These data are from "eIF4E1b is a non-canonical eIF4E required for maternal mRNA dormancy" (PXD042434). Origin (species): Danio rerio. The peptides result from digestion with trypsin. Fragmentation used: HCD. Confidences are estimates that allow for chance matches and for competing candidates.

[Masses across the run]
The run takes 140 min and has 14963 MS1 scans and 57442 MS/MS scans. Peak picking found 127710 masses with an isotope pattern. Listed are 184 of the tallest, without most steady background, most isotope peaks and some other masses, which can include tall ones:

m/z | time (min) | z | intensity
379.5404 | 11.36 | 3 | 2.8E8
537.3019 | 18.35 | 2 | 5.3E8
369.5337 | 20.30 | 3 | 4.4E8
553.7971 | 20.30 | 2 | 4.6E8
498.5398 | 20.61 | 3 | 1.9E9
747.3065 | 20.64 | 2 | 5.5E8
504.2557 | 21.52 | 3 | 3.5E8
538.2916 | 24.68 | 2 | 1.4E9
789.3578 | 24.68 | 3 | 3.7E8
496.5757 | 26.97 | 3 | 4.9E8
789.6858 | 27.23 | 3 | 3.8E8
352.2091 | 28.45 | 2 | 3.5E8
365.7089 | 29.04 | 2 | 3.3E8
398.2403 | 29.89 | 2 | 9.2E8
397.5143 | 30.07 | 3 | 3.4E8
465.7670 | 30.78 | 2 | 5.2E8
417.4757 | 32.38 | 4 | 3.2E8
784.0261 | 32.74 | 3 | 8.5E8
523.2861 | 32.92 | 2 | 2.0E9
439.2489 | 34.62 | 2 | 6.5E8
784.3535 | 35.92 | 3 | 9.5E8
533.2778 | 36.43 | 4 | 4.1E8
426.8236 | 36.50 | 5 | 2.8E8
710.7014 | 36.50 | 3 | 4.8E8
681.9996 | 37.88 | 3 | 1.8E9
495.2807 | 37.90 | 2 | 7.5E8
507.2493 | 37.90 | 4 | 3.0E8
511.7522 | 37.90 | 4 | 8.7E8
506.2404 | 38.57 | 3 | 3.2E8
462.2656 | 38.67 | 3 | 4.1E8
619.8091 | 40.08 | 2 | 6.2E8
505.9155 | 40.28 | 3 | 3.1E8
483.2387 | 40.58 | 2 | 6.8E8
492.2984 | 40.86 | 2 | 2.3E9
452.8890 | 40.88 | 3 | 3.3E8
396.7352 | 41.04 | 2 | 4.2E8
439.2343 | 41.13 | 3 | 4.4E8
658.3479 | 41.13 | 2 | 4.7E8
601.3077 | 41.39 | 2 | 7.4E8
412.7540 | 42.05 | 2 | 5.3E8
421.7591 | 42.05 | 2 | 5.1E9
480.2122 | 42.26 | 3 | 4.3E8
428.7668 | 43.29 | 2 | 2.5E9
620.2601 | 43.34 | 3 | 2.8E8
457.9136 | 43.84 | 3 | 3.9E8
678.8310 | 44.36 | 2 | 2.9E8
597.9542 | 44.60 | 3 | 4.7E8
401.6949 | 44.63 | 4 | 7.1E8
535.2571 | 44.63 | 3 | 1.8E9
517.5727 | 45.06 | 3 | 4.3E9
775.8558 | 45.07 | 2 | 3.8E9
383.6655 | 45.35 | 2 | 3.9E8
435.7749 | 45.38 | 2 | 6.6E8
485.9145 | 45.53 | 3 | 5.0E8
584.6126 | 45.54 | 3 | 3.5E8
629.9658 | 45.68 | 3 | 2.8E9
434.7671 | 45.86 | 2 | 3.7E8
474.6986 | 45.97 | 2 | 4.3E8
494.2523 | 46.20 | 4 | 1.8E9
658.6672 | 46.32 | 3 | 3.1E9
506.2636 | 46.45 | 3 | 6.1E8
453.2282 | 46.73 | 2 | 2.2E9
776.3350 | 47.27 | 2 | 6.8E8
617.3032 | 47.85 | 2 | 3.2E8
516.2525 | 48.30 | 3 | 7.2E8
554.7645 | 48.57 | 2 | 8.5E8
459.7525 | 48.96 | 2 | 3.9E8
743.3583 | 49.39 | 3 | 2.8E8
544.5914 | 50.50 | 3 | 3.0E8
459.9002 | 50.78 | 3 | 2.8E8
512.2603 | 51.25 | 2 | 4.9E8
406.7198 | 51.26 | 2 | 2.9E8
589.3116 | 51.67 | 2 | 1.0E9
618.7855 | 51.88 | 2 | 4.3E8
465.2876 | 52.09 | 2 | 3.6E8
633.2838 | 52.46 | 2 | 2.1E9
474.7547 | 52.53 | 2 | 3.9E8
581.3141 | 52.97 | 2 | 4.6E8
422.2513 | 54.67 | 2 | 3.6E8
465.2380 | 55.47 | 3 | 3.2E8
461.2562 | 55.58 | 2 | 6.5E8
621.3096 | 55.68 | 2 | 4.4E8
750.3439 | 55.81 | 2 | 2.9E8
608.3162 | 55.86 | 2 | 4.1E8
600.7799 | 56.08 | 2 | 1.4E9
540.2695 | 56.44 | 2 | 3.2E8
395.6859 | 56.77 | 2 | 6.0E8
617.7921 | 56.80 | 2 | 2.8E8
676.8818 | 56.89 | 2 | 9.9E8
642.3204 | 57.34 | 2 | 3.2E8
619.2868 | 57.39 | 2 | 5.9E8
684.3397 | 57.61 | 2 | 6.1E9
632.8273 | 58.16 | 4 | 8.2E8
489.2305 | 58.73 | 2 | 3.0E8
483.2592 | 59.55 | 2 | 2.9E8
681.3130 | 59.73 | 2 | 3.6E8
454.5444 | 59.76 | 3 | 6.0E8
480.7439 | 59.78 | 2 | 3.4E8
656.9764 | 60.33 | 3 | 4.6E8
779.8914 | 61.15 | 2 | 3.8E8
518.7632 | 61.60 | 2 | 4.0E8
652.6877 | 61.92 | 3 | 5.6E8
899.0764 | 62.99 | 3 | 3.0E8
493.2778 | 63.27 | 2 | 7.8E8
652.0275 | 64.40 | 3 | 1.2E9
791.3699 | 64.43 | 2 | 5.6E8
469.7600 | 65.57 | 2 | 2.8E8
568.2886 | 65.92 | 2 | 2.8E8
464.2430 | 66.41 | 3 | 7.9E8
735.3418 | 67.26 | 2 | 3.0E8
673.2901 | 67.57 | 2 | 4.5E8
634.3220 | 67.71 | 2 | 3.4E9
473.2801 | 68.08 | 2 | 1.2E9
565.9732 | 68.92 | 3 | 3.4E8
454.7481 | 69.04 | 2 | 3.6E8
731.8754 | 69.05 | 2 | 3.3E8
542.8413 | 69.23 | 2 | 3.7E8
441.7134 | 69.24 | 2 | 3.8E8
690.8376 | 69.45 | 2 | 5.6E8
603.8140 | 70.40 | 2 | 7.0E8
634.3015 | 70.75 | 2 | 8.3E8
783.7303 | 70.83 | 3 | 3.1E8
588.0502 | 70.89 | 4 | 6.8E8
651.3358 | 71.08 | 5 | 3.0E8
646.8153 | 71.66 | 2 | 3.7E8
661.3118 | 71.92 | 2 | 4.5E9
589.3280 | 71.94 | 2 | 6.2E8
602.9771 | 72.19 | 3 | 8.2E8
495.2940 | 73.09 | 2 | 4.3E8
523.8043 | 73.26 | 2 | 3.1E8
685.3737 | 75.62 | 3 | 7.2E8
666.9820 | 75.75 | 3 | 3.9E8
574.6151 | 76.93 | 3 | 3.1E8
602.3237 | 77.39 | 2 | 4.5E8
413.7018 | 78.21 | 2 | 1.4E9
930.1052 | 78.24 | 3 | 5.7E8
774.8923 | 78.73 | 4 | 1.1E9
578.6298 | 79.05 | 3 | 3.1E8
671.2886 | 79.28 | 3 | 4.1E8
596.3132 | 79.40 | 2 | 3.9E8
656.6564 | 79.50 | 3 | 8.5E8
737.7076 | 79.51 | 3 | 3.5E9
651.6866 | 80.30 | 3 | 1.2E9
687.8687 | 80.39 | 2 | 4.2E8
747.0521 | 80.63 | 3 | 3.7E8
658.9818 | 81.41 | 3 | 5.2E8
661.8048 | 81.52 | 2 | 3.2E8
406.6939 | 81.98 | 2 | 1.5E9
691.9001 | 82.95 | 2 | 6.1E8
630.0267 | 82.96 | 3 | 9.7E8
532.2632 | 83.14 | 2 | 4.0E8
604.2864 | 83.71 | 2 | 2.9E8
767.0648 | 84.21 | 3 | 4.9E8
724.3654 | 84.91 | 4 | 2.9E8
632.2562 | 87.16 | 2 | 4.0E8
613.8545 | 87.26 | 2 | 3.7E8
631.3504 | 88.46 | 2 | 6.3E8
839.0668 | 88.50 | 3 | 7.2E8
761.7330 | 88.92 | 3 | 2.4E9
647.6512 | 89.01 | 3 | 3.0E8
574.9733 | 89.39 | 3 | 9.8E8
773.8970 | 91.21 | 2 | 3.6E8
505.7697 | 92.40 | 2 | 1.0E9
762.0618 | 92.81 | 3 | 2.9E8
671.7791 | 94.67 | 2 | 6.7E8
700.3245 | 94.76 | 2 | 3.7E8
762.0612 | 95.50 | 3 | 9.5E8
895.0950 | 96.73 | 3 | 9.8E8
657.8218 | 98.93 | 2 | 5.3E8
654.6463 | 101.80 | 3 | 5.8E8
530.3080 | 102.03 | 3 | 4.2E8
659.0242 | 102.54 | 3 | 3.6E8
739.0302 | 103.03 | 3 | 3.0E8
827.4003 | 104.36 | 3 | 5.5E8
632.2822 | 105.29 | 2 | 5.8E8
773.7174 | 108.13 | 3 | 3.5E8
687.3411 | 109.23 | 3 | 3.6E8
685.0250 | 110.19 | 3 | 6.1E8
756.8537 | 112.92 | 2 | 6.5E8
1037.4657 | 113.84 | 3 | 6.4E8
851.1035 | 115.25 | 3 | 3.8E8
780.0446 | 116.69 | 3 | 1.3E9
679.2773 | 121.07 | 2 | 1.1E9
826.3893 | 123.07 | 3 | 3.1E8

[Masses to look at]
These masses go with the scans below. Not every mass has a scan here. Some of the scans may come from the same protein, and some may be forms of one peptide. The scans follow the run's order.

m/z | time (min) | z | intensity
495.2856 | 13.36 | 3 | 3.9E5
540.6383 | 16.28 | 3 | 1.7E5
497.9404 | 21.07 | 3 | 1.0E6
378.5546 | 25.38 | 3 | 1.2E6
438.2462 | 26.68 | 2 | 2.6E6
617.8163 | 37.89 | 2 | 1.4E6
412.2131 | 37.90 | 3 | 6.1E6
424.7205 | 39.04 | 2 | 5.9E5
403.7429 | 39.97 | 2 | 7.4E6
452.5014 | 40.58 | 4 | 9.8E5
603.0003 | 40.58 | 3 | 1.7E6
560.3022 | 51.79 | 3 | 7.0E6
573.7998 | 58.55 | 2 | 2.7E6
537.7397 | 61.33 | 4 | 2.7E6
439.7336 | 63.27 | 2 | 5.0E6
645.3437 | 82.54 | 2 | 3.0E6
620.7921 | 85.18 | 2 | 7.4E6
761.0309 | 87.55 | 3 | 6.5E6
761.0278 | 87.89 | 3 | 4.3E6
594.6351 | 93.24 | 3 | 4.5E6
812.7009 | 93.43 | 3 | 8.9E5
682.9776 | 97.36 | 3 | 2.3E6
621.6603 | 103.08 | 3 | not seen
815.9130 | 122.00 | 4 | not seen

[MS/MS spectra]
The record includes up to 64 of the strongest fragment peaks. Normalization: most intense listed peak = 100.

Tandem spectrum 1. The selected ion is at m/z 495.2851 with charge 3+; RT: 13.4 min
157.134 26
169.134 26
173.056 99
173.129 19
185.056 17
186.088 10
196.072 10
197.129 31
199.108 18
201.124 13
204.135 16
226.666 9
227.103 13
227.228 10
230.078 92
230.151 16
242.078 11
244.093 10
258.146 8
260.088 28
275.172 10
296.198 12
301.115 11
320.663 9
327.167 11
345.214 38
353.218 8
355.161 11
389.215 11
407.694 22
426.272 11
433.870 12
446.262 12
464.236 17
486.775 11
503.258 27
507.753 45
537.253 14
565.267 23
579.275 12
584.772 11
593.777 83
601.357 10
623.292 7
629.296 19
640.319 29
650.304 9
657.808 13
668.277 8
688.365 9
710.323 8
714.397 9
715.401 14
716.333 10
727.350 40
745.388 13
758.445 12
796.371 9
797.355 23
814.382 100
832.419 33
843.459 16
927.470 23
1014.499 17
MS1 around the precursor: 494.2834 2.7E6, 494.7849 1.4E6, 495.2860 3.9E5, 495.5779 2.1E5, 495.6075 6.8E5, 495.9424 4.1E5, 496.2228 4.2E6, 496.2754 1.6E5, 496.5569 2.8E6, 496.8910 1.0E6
Interpreted peaks: none
Leading candidate: no peptide assigned
Seems to contain ions of: DGGAGDSLSSHNNQK, charge 3, m/z 496.22; its peaks: b2 173.056, b3 230.078, y2 275.172, b4 301.115, y3 389.215, y4 503.258, y5 640.319, y6 727.350, y7 814.382, y8 927.470, y9 1014.499

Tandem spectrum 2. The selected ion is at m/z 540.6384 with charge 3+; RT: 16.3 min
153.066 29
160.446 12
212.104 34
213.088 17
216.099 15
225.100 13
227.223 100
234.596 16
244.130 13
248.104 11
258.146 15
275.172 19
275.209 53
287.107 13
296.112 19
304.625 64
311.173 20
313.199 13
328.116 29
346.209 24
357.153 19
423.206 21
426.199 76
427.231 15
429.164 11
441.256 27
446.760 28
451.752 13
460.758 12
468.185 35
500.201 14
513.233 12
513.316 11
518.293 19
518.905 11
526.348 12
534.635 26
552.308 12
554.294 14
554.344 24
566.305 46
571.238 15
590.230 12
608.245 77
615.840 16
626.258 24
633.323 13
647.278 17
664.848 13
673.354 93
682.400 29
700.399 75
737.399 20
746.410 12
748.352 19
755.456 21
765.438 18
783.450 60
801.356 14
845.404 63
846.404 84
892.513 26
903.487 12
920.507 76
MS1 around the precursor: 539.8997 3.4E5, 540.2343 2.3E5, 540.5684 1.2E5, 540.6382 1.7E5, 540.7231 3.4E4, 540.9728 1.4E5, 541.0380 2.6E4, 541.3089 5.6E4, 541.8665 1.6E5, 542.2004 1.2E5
Interpreted peaks:
* 275.209 = y2 +KK
* 700.399 = y6
* 313.199 = b3 +RGV
* 441.256 = b4 +Q
* 554.344 = b5 +L
* 682.400 = b6 +Q
* 783.450 = b7 +T
* 920.507 = b8 +H
* 460.758 = b8++
* 566.305 = b10++ +PN
* 615.840 = b11++ +V
* 673.354 = b12++ +D
* 737.399 = b13++ +K
* 765.438 = b7-H2O
* 903.487 = b8-NH3
* 451.752 = b8-H2O++
* 664.848 = b12-NH3++
* 526.348 = a5
* 755.456 = a7
* 892.513 = a8
* 534.635 = parent-H2O+++
* 311.173 = int(PNV)
* 426.199 = int(PNVD)
* 554.294 = int(PNVDK)
Leading candidate: RGVQLQTHPNVDKK - 99%
Probably mixed in: HSDQASM[+15.9949]PDDTAAQK, charge 3, m/z 539.90; its peaks: b2 225.100, y2 275.172, y3 346.209, b4 468.185, y5 518.293, b6 626.258, y6 633.323, y7 748.352, y8 845.404

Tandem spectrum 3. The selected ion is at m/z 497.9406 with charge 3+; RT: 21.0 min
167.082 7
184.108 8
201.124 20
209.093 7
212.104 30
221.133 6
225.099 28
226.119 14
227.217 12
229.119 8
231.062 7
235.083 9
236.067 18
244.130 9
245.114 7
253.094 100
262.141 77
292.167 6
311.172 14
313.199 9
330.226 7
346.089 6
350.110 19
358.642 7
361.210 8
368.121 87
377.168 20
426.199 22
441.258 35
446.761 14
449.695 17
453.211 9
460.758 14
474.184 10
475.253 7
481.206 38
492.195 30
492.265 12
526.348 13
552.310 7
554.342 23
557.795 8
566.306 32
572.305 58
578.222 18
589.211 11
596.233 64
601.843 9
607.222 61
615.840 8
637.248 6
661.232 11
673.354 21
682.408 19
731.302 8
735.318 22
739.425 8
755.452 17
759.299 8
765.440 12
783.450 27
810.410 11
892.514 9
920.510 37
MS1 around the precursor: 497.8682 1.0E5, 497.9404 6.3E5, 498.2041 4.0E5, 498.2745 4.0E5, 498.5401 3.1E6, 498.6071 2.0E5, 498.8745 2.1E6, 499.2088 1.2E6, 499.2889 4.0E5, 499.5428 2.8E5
Relative to scan 2, the neutral mass is about 128.09 Da lighter. The peaks in common include scan 2's b5, b6, b7, b8, b8++, b10++, b11++ and b12++. Moved by the same mass: scan 2's y6 to 572.305 (y5 here).
Interpreted peaks:
* 262.141 = y2 +DK
* 361.210 = y3 +V
* 475.253 = y4 +N
* 572.305 = y5 +P
* 810.410 = y7 +TH
* 313.199 = b3 +RGV
* 441.258 = b4 +Q
* 221.133 = b4++
* 554.342 = b5 +L
* 682.408 = b6 +Q
* 783.450 = b7 +T
* 920.510 = b8 +H
* 460.758 = b8++
* 566.306 = b10++ +PN
* 615.840 = b11++ +V
* 673.354 = b12++ +D
* 244.130 = y2-H2O
* 245.114 = y2-NH3
* 765.440 = b7-H2O
* 557.795 = b10-NH3++
* 526.348 = a5
* 755.452 = a7
* 892.514 = a8
* 492.265 = parent-NH3+++
* 311.172 = int(PNV)
* 426.199 = int(PNVD)
Leading candidate: RGVQLQTHPNVDK - 99%

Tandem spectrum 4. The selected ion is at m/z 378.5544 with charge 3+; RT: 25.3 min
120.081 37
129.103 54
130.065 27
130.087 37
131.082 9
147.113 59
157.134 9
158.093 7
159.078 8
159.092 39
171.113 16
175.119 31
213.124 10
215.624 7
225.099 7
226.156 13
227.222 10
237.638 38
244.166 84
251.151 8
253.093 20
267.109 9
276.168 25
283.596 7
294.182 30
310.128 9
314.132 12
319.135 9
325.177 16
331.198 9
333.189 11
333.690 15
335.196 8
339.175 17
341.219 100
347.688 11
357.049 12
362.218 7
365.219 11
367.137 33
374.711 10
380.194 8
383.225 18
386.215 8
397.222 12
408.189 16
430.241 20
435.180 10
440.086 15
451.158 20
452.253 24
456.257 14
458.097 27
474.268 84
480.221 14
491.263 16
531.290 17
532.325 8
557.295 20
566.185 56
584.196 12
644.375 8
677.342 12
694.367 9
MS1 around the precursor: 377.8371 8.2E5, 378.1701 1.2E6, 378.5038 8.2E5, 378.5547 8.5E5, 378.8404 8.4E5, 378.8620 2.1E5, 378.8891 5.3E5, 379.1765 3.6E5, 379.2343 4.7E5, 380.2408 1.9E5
Interpreted peaks:
* 147.113 = y1 +K
* 244.166 = y2 +P
* 341.219 = y3 +P
* 171.113 = y3++
* 694.367 = b5
* 347.688 = b5++
* 397.222 = b6++ +V
* 129.103 = y1-H2O
* 130.087 = y1-NH3
* 226.156 = y2-H2O
* 362.218 = b3-NH3
* 491.263 = b4-NH3
* 677.342 = b5-NH3
* 339.175 = b5-NH3++
* 294.182 = int(VPP)
* 380.194 = int(IHE)
* 159.092 = Imm-W
Leading candidate: KIHEWVPPK - 98%

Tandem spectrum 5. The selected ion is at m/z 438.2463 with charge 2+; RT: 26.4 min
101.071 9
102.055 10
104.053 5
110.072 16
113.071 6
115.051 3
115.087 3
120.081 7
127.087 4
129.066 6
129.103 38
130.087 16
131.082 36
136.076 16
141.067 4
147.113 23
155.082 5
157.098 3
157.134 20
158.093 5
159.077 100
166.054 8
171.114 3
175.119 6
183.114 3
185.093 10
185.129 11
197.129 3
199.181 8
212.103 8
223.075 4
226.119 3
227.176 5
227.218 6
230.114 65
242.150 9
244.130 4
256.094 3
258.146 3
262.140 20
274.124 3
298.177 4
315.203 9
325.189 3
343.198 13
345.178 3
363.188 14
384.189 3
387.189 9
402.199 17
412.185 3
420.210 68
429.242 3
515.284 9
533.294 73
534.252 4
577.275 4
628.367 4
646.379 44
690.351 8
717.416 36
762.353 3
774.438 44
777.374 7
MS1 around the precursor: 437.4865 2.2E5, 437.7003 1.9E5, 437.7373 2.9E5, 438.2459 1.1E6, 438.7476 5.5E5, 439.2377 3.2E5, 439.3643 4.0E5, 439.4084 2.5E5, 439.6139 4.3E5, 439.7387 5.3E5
Interpreted peaks:
* 147.113 = y1 +K
* 262.140 = y2 +D
* 363.188 = y3 +T
* 420.210 = y4 +G
* 533.294 = y5 +I
* 646.379 = y6 +L
* 717.416 = y7 +A
* 774.438 = y8 +G
* 159.077 = b2 +TG
* 230.114 = b3 +A
* 343.198 = b4 +L
* 129.103 = y1-H2O
* 130.087 = y1-NH3
* 244.130 = y2-H2O
* 345.178 = y3-H2O
* 402.199 = y4-H2O
* 515.284 = y5-H2O
* 258.146 = y5-H2O++
* 628.367 = y6-H2O
* 141.067 = b2-H2O
* 212.103 = b3-H2O
* 325.189 = b4-H2O
* 131.082 = a2
* 315.203 = a4
* 429.242 = parent-H2O++
* 101.071 = int(GA-CO)
* 129.066 = int(GA)
* 157.134 = int(AL-CO)
* 171.114 = int(IG)
* 185.129 = int(AL)
* 199.181 = int(LI-CO)
* 227.176 = int(LI)
* 242.150 = int(GAL)
* 387.189 = int(IGTD)
Leading candidate: TGALIGTDK - 99%

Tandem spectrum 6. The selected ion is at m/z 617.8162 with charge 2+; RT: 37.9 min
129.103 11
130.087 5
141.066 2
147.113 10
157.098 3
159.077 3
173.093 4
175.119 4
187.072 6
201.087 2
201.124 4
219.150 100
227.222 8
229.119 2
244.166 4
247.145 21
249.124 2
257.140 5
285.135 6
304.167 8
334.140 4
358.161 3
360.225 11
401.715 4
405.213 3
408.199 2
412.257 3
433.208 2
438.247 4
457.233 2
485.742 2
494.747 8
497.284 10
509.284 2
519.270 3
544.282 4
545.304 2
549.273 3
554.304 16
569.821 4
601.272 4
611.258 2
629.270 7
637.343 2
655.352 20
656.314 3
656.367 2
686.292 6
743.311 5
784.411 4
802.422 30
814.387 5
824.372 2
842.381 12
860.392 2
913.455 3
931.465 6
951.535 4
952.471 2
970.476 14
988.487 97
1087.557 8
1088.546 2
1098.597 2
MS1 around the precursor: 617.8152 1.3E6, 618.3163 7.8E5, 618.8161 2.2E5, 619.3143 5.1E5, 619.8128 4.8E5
Interpreted peaks:
* 147.113 = y1 +K
* 360.225 = y4 +GGV
* 497.284 = y5 +H
* 554.304 = y6 +G
* 655.352 = y7 +T
* 802.422 = y8 +F
* 401.715 = y8++
* 931.465 = y9 +E
* 988.487 = y10 +G
* 494.747 = y10++
* 1087.557 = y11 +V
* 544.282 = y11++
* 247.145 = b2 +FV
* 304.167 = b3 +G
* 433.208 = b4 +E
* 129.103 = y1-H2O
* 130.087 = y1-NH3
* 637.343 = y7-H2O
* 784.411 = y8-H2O
* 913.455 = y9-H2O
* 457.233 = y9-H2O++
* 970.476 = y10-H2O
* 485.742 = y10-H2O++
* 219.150 = a2
* 405.213 = a4
* 141.066 = int(TG-H2O)
* 157.098 = int(VG)
* 159.077 = int(TG)
* 187.072 = int(GE)
* 249.124 = int(FT)
* 334.140 = int(GEF)
Leading candidate: FVGEFTGHGGVK - 99%

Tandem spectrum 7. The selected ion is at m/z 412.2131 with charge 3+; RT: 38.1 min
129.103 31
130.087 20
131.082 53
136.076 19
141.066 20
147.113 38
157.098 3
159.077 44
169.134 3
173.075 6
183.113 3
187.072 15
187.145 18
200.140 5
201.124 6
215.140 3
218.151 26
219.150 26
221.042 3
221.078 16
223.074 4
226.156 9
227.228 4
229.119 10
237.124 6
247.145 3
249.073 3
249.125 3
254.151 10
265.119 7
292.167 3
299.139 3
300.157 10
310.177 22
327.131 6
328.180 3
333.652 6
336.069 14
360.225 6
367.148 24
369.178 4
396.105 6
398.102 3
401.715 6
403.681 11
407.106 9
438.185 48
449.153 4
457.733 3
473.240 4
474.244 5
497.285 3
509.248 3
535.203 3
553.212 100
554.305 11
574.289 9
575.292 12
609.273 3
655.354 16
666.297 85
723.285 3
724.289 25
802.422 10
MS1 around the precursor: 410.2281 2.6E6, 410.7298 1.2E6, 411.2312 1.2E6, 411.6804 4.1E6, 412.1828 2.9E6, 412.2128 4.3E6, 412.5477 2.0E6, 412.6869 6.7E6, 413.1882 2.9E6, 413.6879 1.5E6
Same neutral mass as scan 6, at another charge and at about the same time. Shared peaks include that scan's b2, y1, y4, y5, y6, y7, y8 and y8++.
Interpreted peaks:
* 147.113 = y1 +K
* 360.225 = y4 +GGV
* 497.285 = y5 +H
* 554.305 = y6 +G
* 655.354 = y7 +T
* 328.180 = y7++
* 802.422 = y8 +F
* 401.715 = y8++
* 247.145 = b2 +FV
* 129.103 = y1-H2O
* 130.087 = y1-NH3
* 219.150 = a2
Leading candidate: FVGEFTGHGGVK - 99%

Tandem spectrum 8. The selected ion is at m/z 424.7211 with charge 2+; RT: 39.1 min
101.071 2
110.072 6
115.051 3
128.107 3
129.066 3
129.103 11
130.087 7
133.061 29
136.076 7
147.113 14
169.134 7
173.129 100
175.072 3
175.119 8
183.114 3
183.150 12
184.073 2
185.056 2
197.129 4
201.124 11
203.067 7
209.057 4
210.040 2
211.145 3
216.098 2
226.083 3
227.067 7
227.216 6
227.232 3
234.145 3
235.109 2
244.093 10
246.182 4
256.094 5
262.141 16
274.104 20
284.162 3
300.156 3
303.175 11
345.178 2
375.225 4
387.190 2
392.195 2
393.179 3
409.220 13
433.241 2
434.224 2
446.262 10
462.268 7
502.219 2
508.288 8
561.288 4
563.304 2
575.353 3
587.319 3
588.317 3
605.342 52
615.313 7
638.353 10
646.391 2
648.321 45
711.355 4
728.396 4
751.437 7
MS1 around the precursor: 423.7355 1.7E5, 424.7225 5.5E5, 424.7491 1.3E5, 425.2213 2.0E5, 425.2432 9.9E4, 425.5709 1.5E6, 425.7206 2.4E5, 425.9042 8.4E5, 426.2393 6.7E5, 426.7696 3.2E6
Interpreted peaks:
* 147.113 = y1 +K
* 262.141 = y2 +D
* 375.225 = y3 +L
* 446.262 = y4 +A
* 561.288 = y5 +D
* 648.321 = y6 +S
* 201.124 = b2 +SL
* 129.103 = y1-H2O
* 130.087 = y1-NH3
* 183.114 = b2-H2O
* 173.129 = a2
* 256.094 = int(SDA-H2O)
* 274.104 = int(SDA)
* 300.156 = int(DAL)
* 387.190 = int(LSDA)
Leading candidate: SLSDALDK - 90%

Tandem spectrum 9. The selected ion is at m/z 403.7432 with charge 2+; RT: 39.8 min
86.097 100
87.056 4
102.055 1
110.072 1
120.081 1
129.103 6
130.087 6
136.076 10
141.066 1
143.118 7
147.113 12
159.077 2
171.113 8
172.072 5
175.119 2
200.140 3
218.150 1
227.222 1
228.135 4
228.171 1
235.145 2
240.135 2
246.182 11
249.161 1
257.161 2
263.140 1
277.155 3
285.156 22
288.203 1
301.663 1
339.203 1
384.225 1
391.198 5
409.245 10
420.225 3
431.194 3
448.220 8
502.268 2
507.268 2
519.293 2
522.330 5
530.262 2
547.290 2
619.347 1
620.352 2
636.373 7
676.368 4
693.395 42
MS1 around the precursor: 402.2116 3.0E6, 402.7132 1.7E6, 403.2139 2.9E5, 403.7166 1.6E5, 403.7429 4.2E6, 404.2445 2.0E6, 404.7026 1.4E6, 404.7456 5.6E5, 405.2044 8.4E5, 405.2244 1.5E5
Interpreted peaks:
* 147.113 = y1 +K
* 246.182 = y2 +V
* 409.245 = y3 +Y
* 522.330 = y4 +L
* 636.373 = y5 +N
* 693.395 = y6 +G
* 171.113 = b2 +LG
* 285.156 = b3 +N
* 129.103 = y1-H2O
* 130.087 = y1-NH3
* 228.171 = y2-H2O
* 619.347 = y5-NH3
* 676.368 = y6-NH3
* 143.118 = a2
* 257.161 = a3
* 172.072 = int(GN)
* 200.140 = int(NL-CO)
* 228.135 = int(NL)
* 235.145 = int(YV-CO)
* 249.161 = int(LY-CO)
* 263.140 = int(YV)
* 277.155 = int(LY)
* 391.198 = int(NLY)
* 448.220 = int(GNLY)
* 86.097 = Imm-L/I
* 87.056 = Imm-N
* 136.076 = Imm-Y
Leading candidate: LGNLYVK - 99%

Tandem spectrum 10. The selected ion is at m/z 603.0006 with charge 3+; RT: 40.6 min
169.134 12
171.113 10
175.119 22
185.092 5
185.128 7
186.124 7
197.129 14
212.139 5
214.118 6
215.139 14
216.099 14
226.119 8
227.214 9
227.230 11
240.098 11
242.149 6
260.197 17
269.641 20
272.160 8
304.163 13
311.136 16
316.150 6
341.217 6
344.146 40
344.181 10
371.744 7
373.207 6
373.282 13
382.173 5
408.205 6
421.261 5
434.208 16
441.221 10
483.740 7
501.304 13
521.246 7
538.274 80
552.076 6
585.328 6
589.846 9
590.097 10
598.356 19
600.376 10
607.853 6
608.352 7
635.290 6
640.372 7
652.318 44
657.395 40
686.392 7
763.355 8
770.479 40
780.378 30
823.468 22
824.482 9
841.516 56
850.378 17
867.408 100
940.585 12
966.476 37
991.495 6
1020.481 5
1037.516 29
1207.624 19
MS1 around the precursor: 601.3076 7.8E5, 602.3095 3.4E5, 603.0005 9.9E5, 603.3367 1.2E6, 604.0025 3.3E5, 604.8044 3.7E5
Interpreted peaks:
* 175.119 = y1 +R
* 304.163 = y2 +E
* 441.221 = y3 +H
* 538.274 = y4 +P
* 269.641 = y4++
* 652.318 = y5 +N
* 780.378 = y6 +Q
* 867.408 = y7 +S
* 434.208 = y7++
* 966.476 = y8 +V
* 483.740 = y8++
* 1037.516 = y9 +A
* 1207.624 = y11 +GL
* 501.304 = b5
* 600.376 = b6 +V
* 657.395 = b7 +G
* 770.479 = b8 +L
* 841.516 = b9 +A
* 421.261 = b9++
* 940.585 = b10 +V
* 521.246 = y4-NH3
* 635.290 = y5-NH3
* 763.355 = y6-NH3
* 850.378 = y7-NH3
* 1020.481 = y9-NH3
* 212.139 = b2-H2O
* 242.149 = b5-H2O++
* 640.372 = b7-NH3
* 824.482 = b9-NH3
* 171.113 = int(GL)
* 185.128 = int(LA)
* 216.099 = int(SQ)
* 272.160 = int(TGL)
* 341.217 = int(VGLA)
* 373.207 = int(TTGL)
Leading candidate: KTTGLVGLAVSQNPHER - 99%

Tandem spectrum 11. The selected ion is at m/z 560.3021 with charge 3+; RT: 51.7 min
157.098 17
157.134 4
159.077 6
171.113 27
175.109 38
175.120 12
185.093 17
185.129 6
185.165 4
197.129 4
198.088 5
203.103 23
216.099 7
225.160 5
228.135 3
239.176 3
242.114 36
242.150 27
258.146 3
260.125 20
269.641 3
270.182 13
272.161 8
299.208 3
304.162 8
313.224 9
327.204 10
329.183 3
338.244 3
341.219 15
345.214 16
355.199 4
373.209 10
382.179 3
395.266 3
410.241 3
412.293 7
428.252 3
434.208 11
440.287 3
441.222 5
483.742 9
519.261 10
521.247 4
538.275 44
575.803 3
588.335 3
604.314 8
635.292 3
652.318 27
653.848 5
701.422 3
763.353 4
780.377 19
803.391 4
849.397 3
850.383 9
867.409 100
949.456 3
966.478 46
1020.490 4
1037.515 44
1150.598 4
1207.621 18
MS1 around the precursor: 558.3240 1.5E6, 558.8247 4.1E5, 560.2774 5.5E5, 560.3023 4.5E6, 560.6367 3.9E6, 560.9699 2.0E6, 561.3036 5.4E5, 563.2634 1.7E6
Compared with scan 10, this peptide measures about 128.10 Da lighter. Shared peaks include that scan's y5, y6, y7, y7++, y8, y8++, y9 and y11. Moved by the same mass: that scan's b5 to 373.209 (b4 here).
Interpreted peaks:
* 175.120 = y1 +R
* 304.162 = y2 +E
* 441.222 = y3 +H
* 538.275 = y4 +P
* 269.641 = y4++
* 652.318 = y5 +N
* 780.377 = y6 +Q
* 867.409 = y7 +S
* 434.208 = y7++
* 966.478 = y8 +V
* 483.742 = y8++
* 1037.515 = y9 +A
* 519.261 = y9++
* 1150.598 = y10 +L
* 575.803 = y10++
* 1207.621 = y11 +G
* 604.314 = y11++
* 653.848 = y12++ +V
* 203.103 = b2 +TT
* 260.125 = b3 +G
* 373.209 = b4 +L
* 521.247 = y4-NH3
* 635.292 = y5-NH3
* 763.353 = y6-NH3
* 382.179 = y6-NH3++
* 849.397 = y7-H2O
* 850.383 = y7-NH3
* 949.456 = y8-NH3
* 1020.490 = y9-NH3
* 185.093 = b2-H2O
* 242.114 = b3-H2O
* 355.199 = b4-H2O
* 175.109 = a2
* 345.214 = a4
* 157.098 = int(VG)
* 157.134 = int(LA-CO)
* 159.077 = int(TG)
* 171.113 = int(GL)
* 185.129 = int(LA)
* 198.088 = int(SQ-H2O)
* 216.099 = int(SQ)
* 242.150 = int(GLA)
* 258.146 = int(AVS)
* 270.182 = int(GLV)
* 272.161 = int(TGL)
* 327.204 = int(GLVG)
* 341.219 = int(VGLA)
Leading candidate: TTGLVGLAVSQNPHER - 99%

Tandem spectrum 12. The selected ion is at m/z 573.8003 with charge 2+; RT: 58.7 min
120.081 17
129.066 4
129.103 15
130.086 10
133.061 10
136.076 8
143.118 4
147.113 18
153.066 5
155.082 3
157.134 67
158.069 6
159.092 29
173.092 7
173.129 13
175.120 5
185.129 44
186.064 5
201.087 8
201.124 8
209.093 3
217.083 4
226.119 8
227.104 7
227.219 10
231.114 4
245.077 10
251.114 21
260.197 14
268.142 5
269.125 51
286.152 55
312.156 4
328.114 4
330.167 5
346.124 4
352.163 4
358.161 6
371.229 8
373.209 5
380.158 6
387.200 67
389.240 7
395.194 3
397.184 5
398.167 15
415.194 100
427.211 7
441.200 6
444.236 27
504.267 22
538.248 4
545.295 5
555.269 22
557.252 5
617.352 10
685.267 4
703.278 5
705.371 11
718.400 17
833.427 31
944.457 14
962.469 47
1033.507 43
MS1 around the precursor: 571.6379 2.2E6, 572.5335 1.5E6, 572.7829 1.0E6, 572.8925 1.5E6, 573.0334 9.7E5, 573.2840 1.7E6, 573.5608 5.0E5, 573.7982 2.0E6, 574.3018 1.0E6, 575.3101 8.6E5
Interpreted peaks:
* 147.113 = y1 +K
* 260.197 = y2 +L
* 389.240 = y3 +E
* 504.267 = y4 +D
* 617.352 = y5 +I
* 718.400 = y6 +T
* 833.427 = y7 +D
* 962.469 = y8 +E
* 1033.507 = y9 +A
* 185.129 = b2 +LA
* 129.103 = y1-H2O
* 130.086 = y1-NH3
* 371.229 = y3-H2O
* 944.457 = y8-H2O
* 157.134 = a2
* 312.156 = int(DTI-H2O)
* 328.114 = int(EDT-H2O)
* 330.167 = int(DTI)
* 346.124 = int(EDT)
* 358.161 = int(IDE)
Leading candidate: LAEDTIDELK - 99%

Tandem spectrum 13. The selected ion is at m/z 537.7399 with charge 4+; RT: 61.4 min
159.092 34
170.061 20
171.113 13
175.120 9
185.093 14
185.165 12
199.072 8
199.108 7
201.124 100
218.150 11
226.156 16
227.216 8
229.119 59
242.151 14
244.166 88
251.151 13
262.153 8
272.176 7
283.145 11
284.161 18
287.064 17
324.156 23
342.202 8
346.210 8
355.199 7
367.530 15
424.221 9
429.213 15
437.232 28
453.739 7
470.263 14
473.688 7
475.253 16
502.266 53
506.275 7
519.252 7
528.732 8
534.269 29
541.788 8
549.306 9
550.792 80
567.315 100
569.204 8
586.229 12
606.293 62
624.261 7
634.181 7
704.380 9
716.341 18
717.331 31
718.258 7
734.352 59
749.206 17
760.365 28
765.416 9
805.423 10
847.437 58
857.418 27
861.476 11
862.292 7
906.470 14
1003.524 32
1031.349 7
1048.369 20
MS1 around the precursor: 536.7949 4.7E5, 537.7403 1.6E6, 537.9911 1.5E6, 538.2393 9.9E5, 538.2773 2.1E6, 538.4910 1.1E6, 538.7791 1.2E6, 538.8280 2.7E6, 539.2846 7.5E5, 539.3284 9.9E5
Interpreted peaks:
* 244.166 = y2 +PK
* 470.263 = y4 +PE
* 567.315 = y5 +P
* 284.161 = y5++
* 704.380 = y6 +H
* 805.423 = y7 +T
* 906.470 = y8 +T
* 453.739 = y8++
* 1003.524 = y9 +P
* 502.266 = y9++
* 550.792 = y10++ +P
* 367.530 = y10+++
* 716.341 = y13++ +TDD
* 437.232 = b3 +WLH
* 586.229 = b4 +C[+45.9877]
* 1048.369 = b8
* 226.156 = y2-H2O
* 355.199 = y3-H2O
* 549.306 = y5-H2O
* 541.788 = y10-H2O++
* 272.176 = a2
* 171.113 = int(PT-CO)
* 199.108 = int(PT)
* 251.151 = int(LH)
* 287.064 = int(HC[+45.9877])
* 324.156 = int(PPE)
* 534.269 = int(PPTTH)
* 159.092 = Imm-W
Leading candidate: WLHC[+45.9877]MTDDPPTTHPPEPK - 90%

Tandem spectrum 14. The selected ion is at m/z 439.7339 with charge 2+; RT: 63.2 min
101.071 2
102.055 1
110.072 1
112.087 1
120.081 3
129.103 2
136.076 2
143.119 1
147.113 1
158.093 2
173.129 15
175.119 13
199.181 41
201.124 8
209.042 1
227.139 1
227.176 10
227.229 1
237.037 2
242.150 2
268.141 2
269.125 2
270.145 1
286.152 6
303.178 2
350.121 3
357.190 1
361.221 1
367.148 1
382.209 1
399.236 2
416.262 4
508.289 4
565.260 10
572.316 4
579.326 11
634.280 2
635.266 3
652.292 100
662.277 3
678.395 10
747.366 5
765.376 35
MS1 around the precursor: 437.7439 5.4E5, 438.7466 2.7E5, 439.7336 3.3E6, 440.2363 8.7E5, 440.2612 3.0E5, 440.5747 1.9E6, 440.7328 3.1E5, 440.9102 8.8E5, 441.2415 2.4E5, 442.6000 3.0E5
Interpreted peaks:
* 175.119 = y1 +R
* 303.178 = y2 +Q
* 416.262 = y3 +L
* 565.260 = y4 +C[+45.9877]
* 652.292 = y5 +S
* 765.376 = y6 +L
* 227.176 = b2 +IL
* 158.093 = y1-NH3
* 286.152 = y2-NH3
* 399.236 = y3-NH3
* 634.280 = y5-H2O
* 635.266 = y5-NH3
* 747.366 = y6-H2O
* 199.181 = a2
* 173.129 = int(LS-CO)
* 201.124 = int(LS)
* 209.042 = int(SC[+45.9877]-CO)
* 237.037 = int(SC[+45.9877])
* 242.150 = int(LQ)
* 350.121 = int(LSC[+45.9877])
* 101.071 = Imm-Q
* 112.087 = Imm-R-NH3
Leading candidate: ILSC[+45.9877]LQR - 90%

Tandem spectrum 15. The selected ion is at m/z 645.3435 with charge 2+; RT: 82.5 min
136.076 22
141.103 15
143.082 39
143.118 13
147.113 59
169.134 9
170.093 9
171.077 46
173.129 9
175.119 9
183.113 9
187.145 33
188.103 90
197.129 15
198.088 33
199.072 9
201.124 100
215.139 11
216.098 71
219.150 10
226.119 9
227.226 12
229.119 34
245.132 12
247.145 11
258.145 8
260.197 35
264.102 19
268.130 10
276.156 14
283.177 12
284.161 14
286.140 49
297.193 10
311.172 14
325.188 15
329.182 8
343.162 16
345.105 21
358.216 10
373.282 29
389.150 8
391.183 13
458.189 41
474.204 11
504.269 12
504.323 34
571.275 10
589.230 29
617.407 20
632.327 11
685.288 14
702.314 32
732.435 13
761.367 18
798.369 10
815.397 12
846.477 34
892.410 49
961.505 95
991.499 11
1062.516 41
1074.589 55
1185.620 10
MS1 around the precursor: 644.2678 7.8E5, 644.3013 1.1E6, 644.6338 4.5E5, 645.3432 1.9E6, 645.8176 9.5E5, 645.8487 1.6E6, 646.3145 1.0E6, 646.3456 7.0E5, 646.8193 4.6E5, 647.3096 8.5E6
Interpreted peaks: none
Leading candidate: no peptide assigned

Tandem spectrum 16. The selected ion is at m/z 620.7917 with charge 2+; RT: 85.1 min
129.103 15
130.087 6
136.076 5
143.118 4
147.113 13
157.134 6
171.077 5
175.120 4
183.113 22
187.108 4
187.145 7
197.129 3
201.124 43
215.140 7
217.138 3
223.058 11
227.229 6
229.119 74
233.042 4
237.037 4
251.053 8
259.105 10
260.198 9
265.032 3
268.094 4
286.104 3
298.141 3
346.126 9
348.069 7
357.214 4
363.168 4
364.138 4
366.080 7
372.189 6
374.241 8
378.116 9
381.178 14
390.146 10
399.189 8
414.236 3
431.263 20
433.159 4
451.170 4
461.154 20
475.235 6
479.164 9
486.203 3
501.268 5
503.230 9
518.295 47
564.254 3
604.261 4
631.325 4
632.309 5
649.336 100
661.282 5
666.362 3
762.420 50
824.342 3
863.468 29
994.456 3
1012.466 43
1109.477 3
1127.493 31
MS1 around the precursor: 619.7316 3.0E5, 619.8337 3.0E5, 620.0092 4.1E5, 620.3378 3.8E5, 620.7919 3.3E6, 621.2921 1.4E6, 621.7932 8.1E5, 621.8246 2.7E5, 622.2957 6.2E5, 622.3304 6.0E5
Interpreted peaks:
* 147.113 = y1 +K
* 260.198 = y2 +L
* 374.241 = y3 +N
* 431.263 = y4 +G
* 518.295 = y5 +S
* 649.336 = y6 +M
* 762.420 = y7 +I
* 863.468 = y8 +T
* 1012.466 = y9 +C[+45.9877]
* 1127.493 = y10 +D
* 564.254 = y10++
* 229.119 = b2 +LD
* 378.116 = b3 +C[+45.9877]
* 479.164 = b4 +T
* 129.103 = y1-H2O
* 130.087 = y1-NH3
* 357.214 = y3-NH3
* 414.236 = y4-NH3
* 501.268 = y5-NH3
* 631.325 = y6-H2O
* 632.309 = y6-NH3
* 994.456 = y9-H2O
* 1109.477 = y10-H2O
* 461.154 = b4-H2O
* 201.124 = a2
* 451.170 = a4
* 187.145 = int(TI-CO)
* 197.129 = int(TI-H2O)
* 215.140 = int(TI)
* 223.058 = int(C[+45.9877]T-CO)
* 233.042 = int(C[+45.9877]T-H2O)
* 237.037 = int(DC[+45.9877]-CO)
* 251.053 = int(C[+45.9877]T)
* 259.105 = int(SGN)
* 265.032 = int(DC[+45.9877])
* 346.126 = int(C[+45.9877]TI-H2O)
* 348.069 = int(DC[+45.9877]T-H2O)
* 364.138 = int(C[+45.9877]TI)
* 366.080 = int(DC[+45.9877]T)
* 372.189 = int(SGNL)
* 390.146 = int(MSGN)
Leading candidate: LDC[+45.9877]TIMSGNLK - 90%

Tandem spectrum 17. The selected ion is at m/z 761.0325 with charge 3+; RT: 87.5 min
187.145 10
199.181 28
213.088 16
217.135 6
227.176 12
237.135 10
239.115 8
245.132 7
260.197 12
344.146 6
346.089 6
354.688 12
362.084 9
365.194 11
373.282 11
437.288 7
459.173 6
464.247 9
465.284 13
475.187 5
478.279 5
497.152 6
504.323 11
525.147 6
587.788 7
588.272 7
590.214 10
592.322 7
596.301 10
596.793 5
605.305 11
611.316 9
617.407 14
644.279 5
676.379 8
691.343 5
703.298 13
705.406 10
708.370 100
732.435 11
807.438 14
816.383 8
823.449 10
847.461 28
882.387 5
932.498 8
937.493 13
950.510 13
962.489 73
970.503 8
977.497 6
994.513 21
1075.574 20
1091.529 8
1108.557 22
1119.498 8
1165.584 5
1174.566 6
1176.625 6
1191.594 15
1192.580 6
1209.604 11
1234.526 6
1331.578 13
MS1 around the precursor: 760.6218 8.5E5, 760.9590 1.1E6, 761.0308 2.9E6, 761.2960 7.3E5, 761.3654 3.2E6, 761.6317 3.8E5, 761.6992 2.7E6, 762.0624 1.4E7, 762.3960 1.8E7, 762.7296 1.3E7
Interpreted peaks:
* 464.247 = y4
* 611.316 = y5 +F
* 708.370 = y6 +P
* 354.688 = y6++
* 807.438 = y7 +V
* 970.503 = y8 +Y
* 1119.498 = y9 +C[+45.9877]
* 1234.526 = y10 +D
* 1331.578 = y11 +P
* 237.135 = b2 +VH
* 365.194 = b3 +Q
* 478.279 = b4 +I
* 592.322 = b5 +N
* 705.406 = b6 +L
* 950.510 = b9 +SGT
* 691.343 = y6-NH3
* 932.498 = b9-H2O
* 362.084 = int(PDC[+45.9877])
* 525.147 = int(PDC[+45.9877]Y)
Leading candidate: VHQINLSGTPDC[+45.9877]YVPFSTTR - 90%

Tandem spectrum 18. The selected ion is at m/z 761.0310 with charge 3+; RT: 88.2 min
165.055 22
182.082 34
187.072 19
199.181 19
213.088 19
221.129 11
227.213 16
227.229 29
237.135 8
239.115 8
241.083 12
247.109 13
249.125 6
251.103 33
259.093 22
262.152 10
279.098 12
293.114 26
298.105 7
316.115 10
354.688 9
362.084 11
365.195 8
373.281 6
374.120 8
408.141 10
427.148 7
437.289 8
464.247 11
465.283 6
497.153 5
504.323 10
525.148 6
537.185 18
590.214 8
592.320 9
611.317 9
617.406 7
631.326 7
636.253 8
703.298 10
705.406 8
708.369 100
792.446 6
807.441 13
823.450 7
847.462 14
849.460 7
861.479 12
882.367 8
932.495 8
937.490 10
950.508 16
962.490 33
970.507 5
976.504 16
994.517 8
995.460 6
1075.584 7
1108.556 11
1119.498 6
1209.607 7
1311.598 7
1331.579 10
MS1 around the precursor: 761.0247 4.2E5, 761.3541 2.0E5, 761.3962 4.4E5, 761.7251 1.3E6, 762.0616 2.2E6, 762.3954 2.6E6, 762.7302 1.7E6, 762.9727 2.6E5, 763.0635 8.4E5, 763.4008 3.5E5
The same precursor as scan 17. Shared peaks include scan 17's y4, y5, y6, y6++, y7, y8, y9 and y11.
Interpreted peaks:
* 464.247 = y4
* 611.317 = y5 +F
* 708.369 = y6 +P
* 354.688 = y6++
* 807.441 = y7 +V
* 970.507 = y8 +Y
* 1119.498 = y9 +C[+45.9877]
* 1331.579 = y11 +PD
* 237.135 = b2 +VH
* 365.195 = b3 +Q
* 592.320 = b5 +IN
* 705.406 = b6 +L
* 792.446 = b7 +S
* 849.460 = b8 +G
* 950.508 = b9 +T
* 932.495 = b9-H2O
* 362.084 = int(PDC[+45.9877])
* 525.148 = int(PDC[+45.9877]Y)
Leading candidate: VHQINLSGTPDC[+45.9877]YVPFSTTR - 90%
Probably mixed in: IITHPNFNGNTLDNDIMLIK, charge 3, m/z 761.73; its peaks: y3 373.281, b4 465.283, y4 504.323, y5 617.406, b7 823.450, b8 937.490, b9 994.517, b10 1108.556, b11 1209.607

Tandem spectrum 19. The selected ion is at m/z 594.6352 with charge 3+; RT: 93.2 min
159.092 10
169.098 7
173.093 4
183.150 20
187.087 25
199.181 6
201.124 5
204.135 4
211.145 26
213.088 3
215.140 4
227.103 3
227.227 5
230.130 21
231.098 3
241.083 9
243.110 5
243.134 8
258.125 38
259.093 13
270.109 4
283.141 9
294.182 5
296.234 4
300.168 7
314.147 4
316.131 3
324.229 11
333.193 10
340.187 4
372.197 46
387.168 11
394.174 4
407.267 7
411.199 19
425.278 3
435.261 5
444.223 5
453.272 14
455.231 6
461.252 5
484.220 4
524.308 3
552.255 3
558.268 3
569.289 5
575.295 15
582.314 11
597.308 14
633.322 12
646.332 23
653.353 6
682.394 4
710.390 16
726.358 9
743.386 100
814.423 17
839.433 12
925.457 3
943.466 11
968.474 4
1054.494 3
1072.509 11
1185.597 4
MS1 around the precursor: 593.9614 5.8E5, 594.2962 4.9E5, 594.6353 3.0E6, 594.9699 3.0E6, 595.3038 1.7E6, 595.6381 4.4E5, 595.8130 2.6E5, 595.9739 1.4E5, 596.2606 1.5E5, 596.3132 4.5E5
Interpreted peaks:
* 333.193 = y2 +WK
* 461.252 = y3 +Q
* 575.295 = y4 +N
* 646.332 = y5 +A
* 743.386 = y6 +P
* 372.197 = y6++
* 814.423 = y7 +A
* 943.466 = y8 +E
* 1072.509 = y9 +E
* 1185.597 = y10 +I
* 258.125 = b2 +AW
* 387.168 = b3 +E
* 484.220 = b4 +P
* 597.308 = b5 +L
* 710.390 = b6 +I
* 839.433 = b7 +E
* 968.474 = b8 +E
* 444.223 = y3-NH3
* 558.268 = y4-NH3
* 726.358 = y6-NH3
* 925.457 = y8-H2O
* 1054.494 = y9-H2O
* 230.130 = a2
* 682.394 = a6
* 169.098 = int(AP)
* 183.150 = int(PL-CO)
* 211.145 = int(PL)
* 215.140 = int(IE-CO)
* 227.103 = int(EP)
* 231.098 = int(EE-CO)
* 241.083 = int(EE-H2O)
* 243.110 = int(NQ)
* 243.134 = int(IE)
* 259.093 = int(EE)
* 283.141 = int(PAN)
* 314.147 = int(ANQ)
* 316.131 = int(WE)
* 324.229 = int(PLI)
* 340.187 = int(EPL)
* 411.199 = int(PANQ)
* 453.272 = int(EPLI)
* 582.314 = int(PLIEE)
* 653.353 = int(PLIEEA)
* 159.092 = Imm-W
Leading candidate: AWEPLIEEAPANQWK - 99%

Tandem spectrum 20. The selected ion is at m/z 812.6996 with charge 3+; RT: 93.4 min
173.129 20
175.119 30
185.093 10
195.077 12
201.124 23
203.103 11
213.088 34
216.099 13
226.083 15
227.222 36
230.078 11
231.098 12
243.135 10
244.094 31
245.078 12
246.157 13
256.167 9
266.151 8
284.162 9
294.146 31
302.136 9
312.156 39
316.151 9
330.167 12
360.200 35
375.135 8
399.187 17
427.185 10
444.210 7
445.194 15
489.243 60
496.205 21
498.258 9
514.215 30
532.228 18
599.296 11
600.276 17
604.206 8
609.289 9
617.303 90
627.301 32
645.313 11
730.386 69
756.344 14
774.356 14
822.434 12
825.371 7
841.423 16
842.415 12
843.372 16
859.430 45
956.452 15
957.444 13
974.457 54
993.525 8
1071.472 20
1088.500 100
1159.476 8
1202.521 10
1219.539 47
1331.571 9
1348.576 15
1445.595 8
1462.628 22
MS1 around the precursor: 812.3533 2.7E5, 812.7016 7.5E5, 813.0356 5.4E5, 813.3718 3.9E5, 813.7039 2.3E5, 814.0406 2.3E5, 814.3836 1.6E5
Interpreted peaks:
* 175.119 = y1 +R
* 246.157 = y2 +A
* 360.200 = y3 +N
* 489.243 = y4 +E
* 617.303 = y5 +Q
* 730.386 = y6 +L
* 859.430 = y7 +E
* 1219.539 = y10 +MND
* 231.098 = b2 +ET
* 330.167 = b3 +V
* 532.228 = b5 +SD
* 645.313 = b6 +L
* 774.356 = b7 +E
* 1462.628 = b13
* 599.296 = y5-H2O
* 600.276 = y5-NH3
* 841.423 = y7-H2O
* 1202.521 = y10-NH3
* 213.088 = b2-H2O
* 312.156 = b3-H2O
* 399.187 = b4-H2O
* 514.215 = b5-H2O
* 627.301 = b6-H2O
* 756.344 = b7-H2O
* 843.372 = b8-H2O
* 956.452 = b9-H2O
* 1331.571 = b12-NH3
* 203.103 = a2
* 173.129 = int(TV-CO)
* 201.124 = int(TV)
* 216.099 = int(NE-CO)
* 226.083 = int(NE-H2O)
* 230.078 = int(ND)
* 243.135 = int(LE)
* 244.094 = int(NE)
* 245.078 = int(DE)
* 302.136 = int(VSD)
* 316.151 = int(SDL)
* 375.135 = int(NEM)
* 444.210 = int(ESIN)
* 445.194 = int(SDLE)
Leading candidate: ETVSDLESINEMNDELQENAR - 99%

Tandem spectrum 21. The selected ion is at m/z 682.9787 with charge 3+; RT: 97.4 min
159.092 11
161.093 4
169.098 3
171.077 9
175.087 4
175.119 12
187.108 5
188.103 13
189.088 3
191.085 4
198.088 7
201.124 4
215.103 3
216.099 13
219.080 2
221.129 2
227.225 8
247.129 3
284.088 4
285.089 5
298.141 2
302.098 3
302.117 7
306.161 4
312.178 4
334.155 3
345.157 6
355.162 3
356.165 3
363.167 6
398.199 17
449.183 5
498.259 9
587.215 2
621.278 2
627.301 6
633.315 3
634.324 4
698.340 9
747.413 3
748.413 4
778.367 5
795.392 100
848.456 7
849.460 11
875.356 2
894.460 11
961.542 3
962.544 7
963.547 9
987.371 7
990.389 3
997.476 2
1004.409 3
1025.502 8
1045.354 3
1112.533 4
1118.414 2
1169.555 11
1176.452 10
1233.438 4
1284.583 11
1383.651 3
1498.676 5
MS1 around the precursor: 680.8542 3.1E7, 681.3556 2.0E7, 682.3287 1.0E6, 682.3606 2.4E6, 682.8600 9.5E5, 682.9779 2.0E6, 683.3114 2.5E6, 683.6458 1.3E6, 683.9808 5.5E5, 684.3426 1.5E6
Interpreted peaks:
* 175.119 = y1 +R
* 312.178 = y2 +H
* 498.259 = y3 +W
* 627.301 = y4 +E
* 698.340 = y5 +A
* 795.392 = y6 +P
* 398.199 = y6++
* 894.460 = y7 +V
* 1025.502 = y8 +M
* 1112.533 = y9 +S
* 1169.555 = y10 +G
* 1284.583 = y11 +D
* 1383.651 = y12 +V
* 1498.676 = y13 +D
* 216.099 = b2 +NT
* 363.167 = b3 +F
* 778.367 = y6-NH3
* 198.088 = b2-H2O
* 345.157 = b3-H2O
* 1004.409 = b9-H2O
* 188.103 = a2
* 169.098 = int(PA)
* 187.108 = int(DV-CO)
* 191.085 = int(SM-CO)
* 215.103 = int(DV)
* 219.080 = int(SM)
* 298.141 = int(PAE)
* 302.117 = int(WD)
* 306.161 = int(FW-CO)
* 334.155 = int(FW)
* 449.183 = int(FWD)
* 621.278 = int(PAEWH)
* 159.092 = Imm-W
Leading candidate: NTFWDVDGSMVPAEWHR - 99%

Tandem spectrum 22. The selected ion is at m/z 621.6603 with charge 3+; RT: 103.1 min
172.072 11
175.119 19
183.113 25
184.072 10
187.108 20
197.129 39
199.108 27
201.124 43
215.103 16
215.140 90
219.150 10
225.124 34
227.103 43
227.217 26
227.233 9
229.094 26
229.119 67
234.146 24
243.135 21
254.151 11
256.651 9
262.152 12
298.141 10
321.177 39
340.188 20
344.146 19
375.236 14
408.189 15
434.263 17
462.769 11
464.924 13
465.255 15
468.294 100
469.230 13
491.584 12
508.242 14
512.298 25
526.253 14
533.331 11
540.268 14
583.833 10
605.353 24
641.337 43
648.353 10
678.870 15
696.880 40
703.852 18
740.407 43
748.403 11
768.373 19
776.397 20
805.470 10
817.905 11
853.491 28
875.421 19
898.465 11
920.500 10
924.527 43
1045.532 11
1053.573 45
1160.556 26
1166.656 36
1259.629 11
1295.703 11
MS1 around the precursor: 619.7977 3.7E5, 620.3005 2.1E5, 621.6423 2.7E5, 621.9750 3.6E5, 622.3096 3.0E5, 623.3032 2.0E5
Interpreted peaks:
* 175.119 = y1 +R
* 262.152 = y2 +S
* 375.236 = y3 +L
* 512.298 = y4 +H
* 256.651 = y4++
* 641.337 = y5 +E
* 740.407 = y6 +V
* 853.491 = y7 +L
* 924.527 = y8 +A
* 462.769 = y8++
* 1053.573 = y9 +E
* 1166.656 = y10 +L
* 583.833 = y10++
* 1295.703 = y11 +E
* 648.353 = y11++
* 696.880 = y12++ +P
* 243.135 = b2 +EL
* 225.124 = b2-H2O
* 215.140 = a2
* 229.094 = int(GGN)
* 340.188 = int(PEL)
* 469.230 = int(PELE)
* 540.268 = int(PELEA)
Leading candidate: ELGGNPELEALVEHLSR - 99%

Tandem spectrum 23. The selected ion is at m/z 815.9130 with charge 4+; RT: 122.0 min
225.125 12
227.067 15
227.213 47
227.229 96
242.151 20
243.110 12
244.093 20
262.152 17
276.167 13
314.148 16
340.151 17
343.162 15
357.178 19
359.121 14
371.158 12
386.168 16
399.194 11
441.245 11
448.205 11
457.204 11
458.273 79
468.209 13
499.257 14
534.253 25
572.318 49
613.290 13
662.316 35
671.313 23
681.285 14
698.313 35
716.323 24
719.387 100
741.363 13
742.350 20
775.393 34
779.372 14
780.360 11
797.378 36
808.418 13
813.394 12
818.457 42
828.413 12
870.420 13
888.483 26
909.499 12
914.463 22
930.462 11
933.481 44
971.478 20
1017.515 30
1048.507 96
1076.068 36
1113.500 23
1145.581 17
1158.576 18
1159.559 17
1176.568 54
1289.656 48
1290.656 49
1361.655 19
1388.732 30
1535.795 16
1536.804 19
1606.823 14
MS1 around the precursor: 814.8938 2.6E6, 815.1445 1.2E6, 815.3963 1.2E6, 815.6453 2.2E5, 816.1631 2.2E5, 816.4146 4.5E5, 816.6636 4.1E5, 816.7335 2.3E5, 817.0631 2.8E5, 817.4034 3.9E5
Interpreted peaks:
* 262.152 = y2 +SR
* 458.273 = y4 +PV
* 572.318 = y5 +N
* 719.387 = y6 +F
* 818.457 = y7 +V
* 933.481 = y8 +D
* 1048.507 = y9 +D
* 1176.568 = y10 +Q
* 1289.656 = y11 +L
* 1388.732 = y12 +V
* 1535.795 = y13 +F
* 1606.823 = y14 +A
* 1145.581 = y20++
* 242.151 = b2 +QI
* 357.178 = b3 +D
* 716.323 = b8
* 914.463 = b10 +VV
* 971.478 = b11 +G
* 441.245 = y4-NH3
* 225.125 = b2-NH3
* 340.151 = b3-NH3
* 468.209 = b5-NH3
* 698.313 = b8-H2O
* 797.378 = b9-H2O
* 243.110 = int(NQ)
* 244.093 = int(QD)
* 314.148 = int(NQA)
* 343.162 = int(NDL)
* 359.121 = int(QDD)
* 386.168 = int(GVND)
* 457.204 = int(NDLN)
* 1290.656 = y11 M+1
* 1536.804 = y13 M+1
Leading candidate: QIDAGSGSVVGVNDLNQAFVLQDDVFNPVSR - 99%

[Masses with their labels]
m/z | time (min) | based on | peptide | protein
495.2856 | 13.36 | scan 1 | not assigned | -
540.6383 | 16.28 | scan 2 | RGVQLQTHPNVDKK | arcn1a
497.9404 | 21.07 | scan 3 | RGVQLQTHPNVDK | arcn1a
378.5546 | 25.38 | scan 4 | KIHEWVPPK | ndufa12
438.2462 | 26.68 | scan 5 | TGALIGTDK | ndufa12
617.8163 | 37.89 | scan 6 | FVGEFTGHGGVK | ndufa12
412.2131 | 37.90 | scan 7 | FVGEFTGHGGVK | ndufa12
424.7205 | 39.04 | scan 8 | SLSDALDK | dctn1a
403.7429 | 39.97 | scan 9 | LGNLYVK | ndufa5
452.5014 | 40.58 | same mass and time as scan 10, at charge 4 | KTTGLVGLAVSQNPHER | ndufa5
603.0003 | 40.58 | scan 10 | KTTGLVGLAVSQNPHER | ndufa5
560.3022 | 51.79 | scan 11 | TTGLVGLAVSQNPHER | ndufa5
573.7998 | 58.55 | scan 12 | LAEDTIDELK | dctn1a
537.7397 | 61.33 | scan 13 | WLHC[+45.9877]MTDDPPTTHPPEPK | ndufa12
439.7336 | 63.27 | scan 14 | ILSC[+45.9877]LQR | ndufa5
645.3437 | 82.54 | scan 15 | not assigned | -
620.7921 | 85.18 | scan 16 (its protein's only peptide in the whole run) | LDC[+45.9877]TIMSGNLK | Fish-egg lectin-like isoform X1 (Q1RMB1) (rests on one peptide)
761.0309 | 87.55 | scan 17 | VHQINLSGTPDC[+45.9877]YVPFSTTR | ndufa12
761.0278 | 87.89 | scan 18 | VHQINLSGTPDC[+45.9877]YVPFSTTR | ndufa12
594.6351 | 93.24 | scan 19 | AWEPLIEEAPANQWK | ndufa5
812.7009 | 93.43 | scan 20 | ETVSDLESINEMNDELQENAR | dctn1a
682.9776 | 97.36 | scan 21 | NTFWDVDGSMVPAEWHR | ndufa12
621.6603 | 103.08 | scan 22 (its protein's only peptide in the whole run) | ELGGNPELEALVEHLSR | ggps1 (rests on one peptide)
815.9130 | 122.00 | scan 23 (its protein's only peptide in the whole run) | QIDAGSGSVVGVNDLNQAFVLQDDVFNPVSR | Fish-egg lectin-like isoform X1 (Q1RMB1) (rests on one peptide)

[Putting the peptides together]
- Scans 2 and 3: 2 peptides of Coatomer subunit delta (arcn1a, Q7ZW27). These scans cover residues 321-334 of its 509 residues.
- Scans 4, 5, 6, 7, 13, 17, 18 and 21: 6 peptides of NADH dehydrogenase [ubiquinone] 1 alpha subcomplex subunit 12 (ndufa12, Q498W6). These scans cover residues 11-22, 36-44, 73-107, 113-132 and 134-142 of its 146 residues.
- Scans 8, 12 and 20: 3 peptides of Dynactin subunit 1a isoform X1 (dctn1a, A0AC58FY45). These scans cover residues 399-408, 440-460 and 1166-1173 of its 1250 residues.
- Scans 9, 10, 11, 14 and 19: 5 peptides of NADH dehydrogenase [ubiquinone] 1 alpha subcomplex subunit 5 (ndufa5, Q5BJA2). These scans cover residues 7-37 and 99-113 of its 116 residues.
- Scans 16 and 23: 2 peptides of Fish-egg lectin-like isoform X1 (zgc:109753, Q1RMB1). These scans cover residues 26-67 of its 261 residues.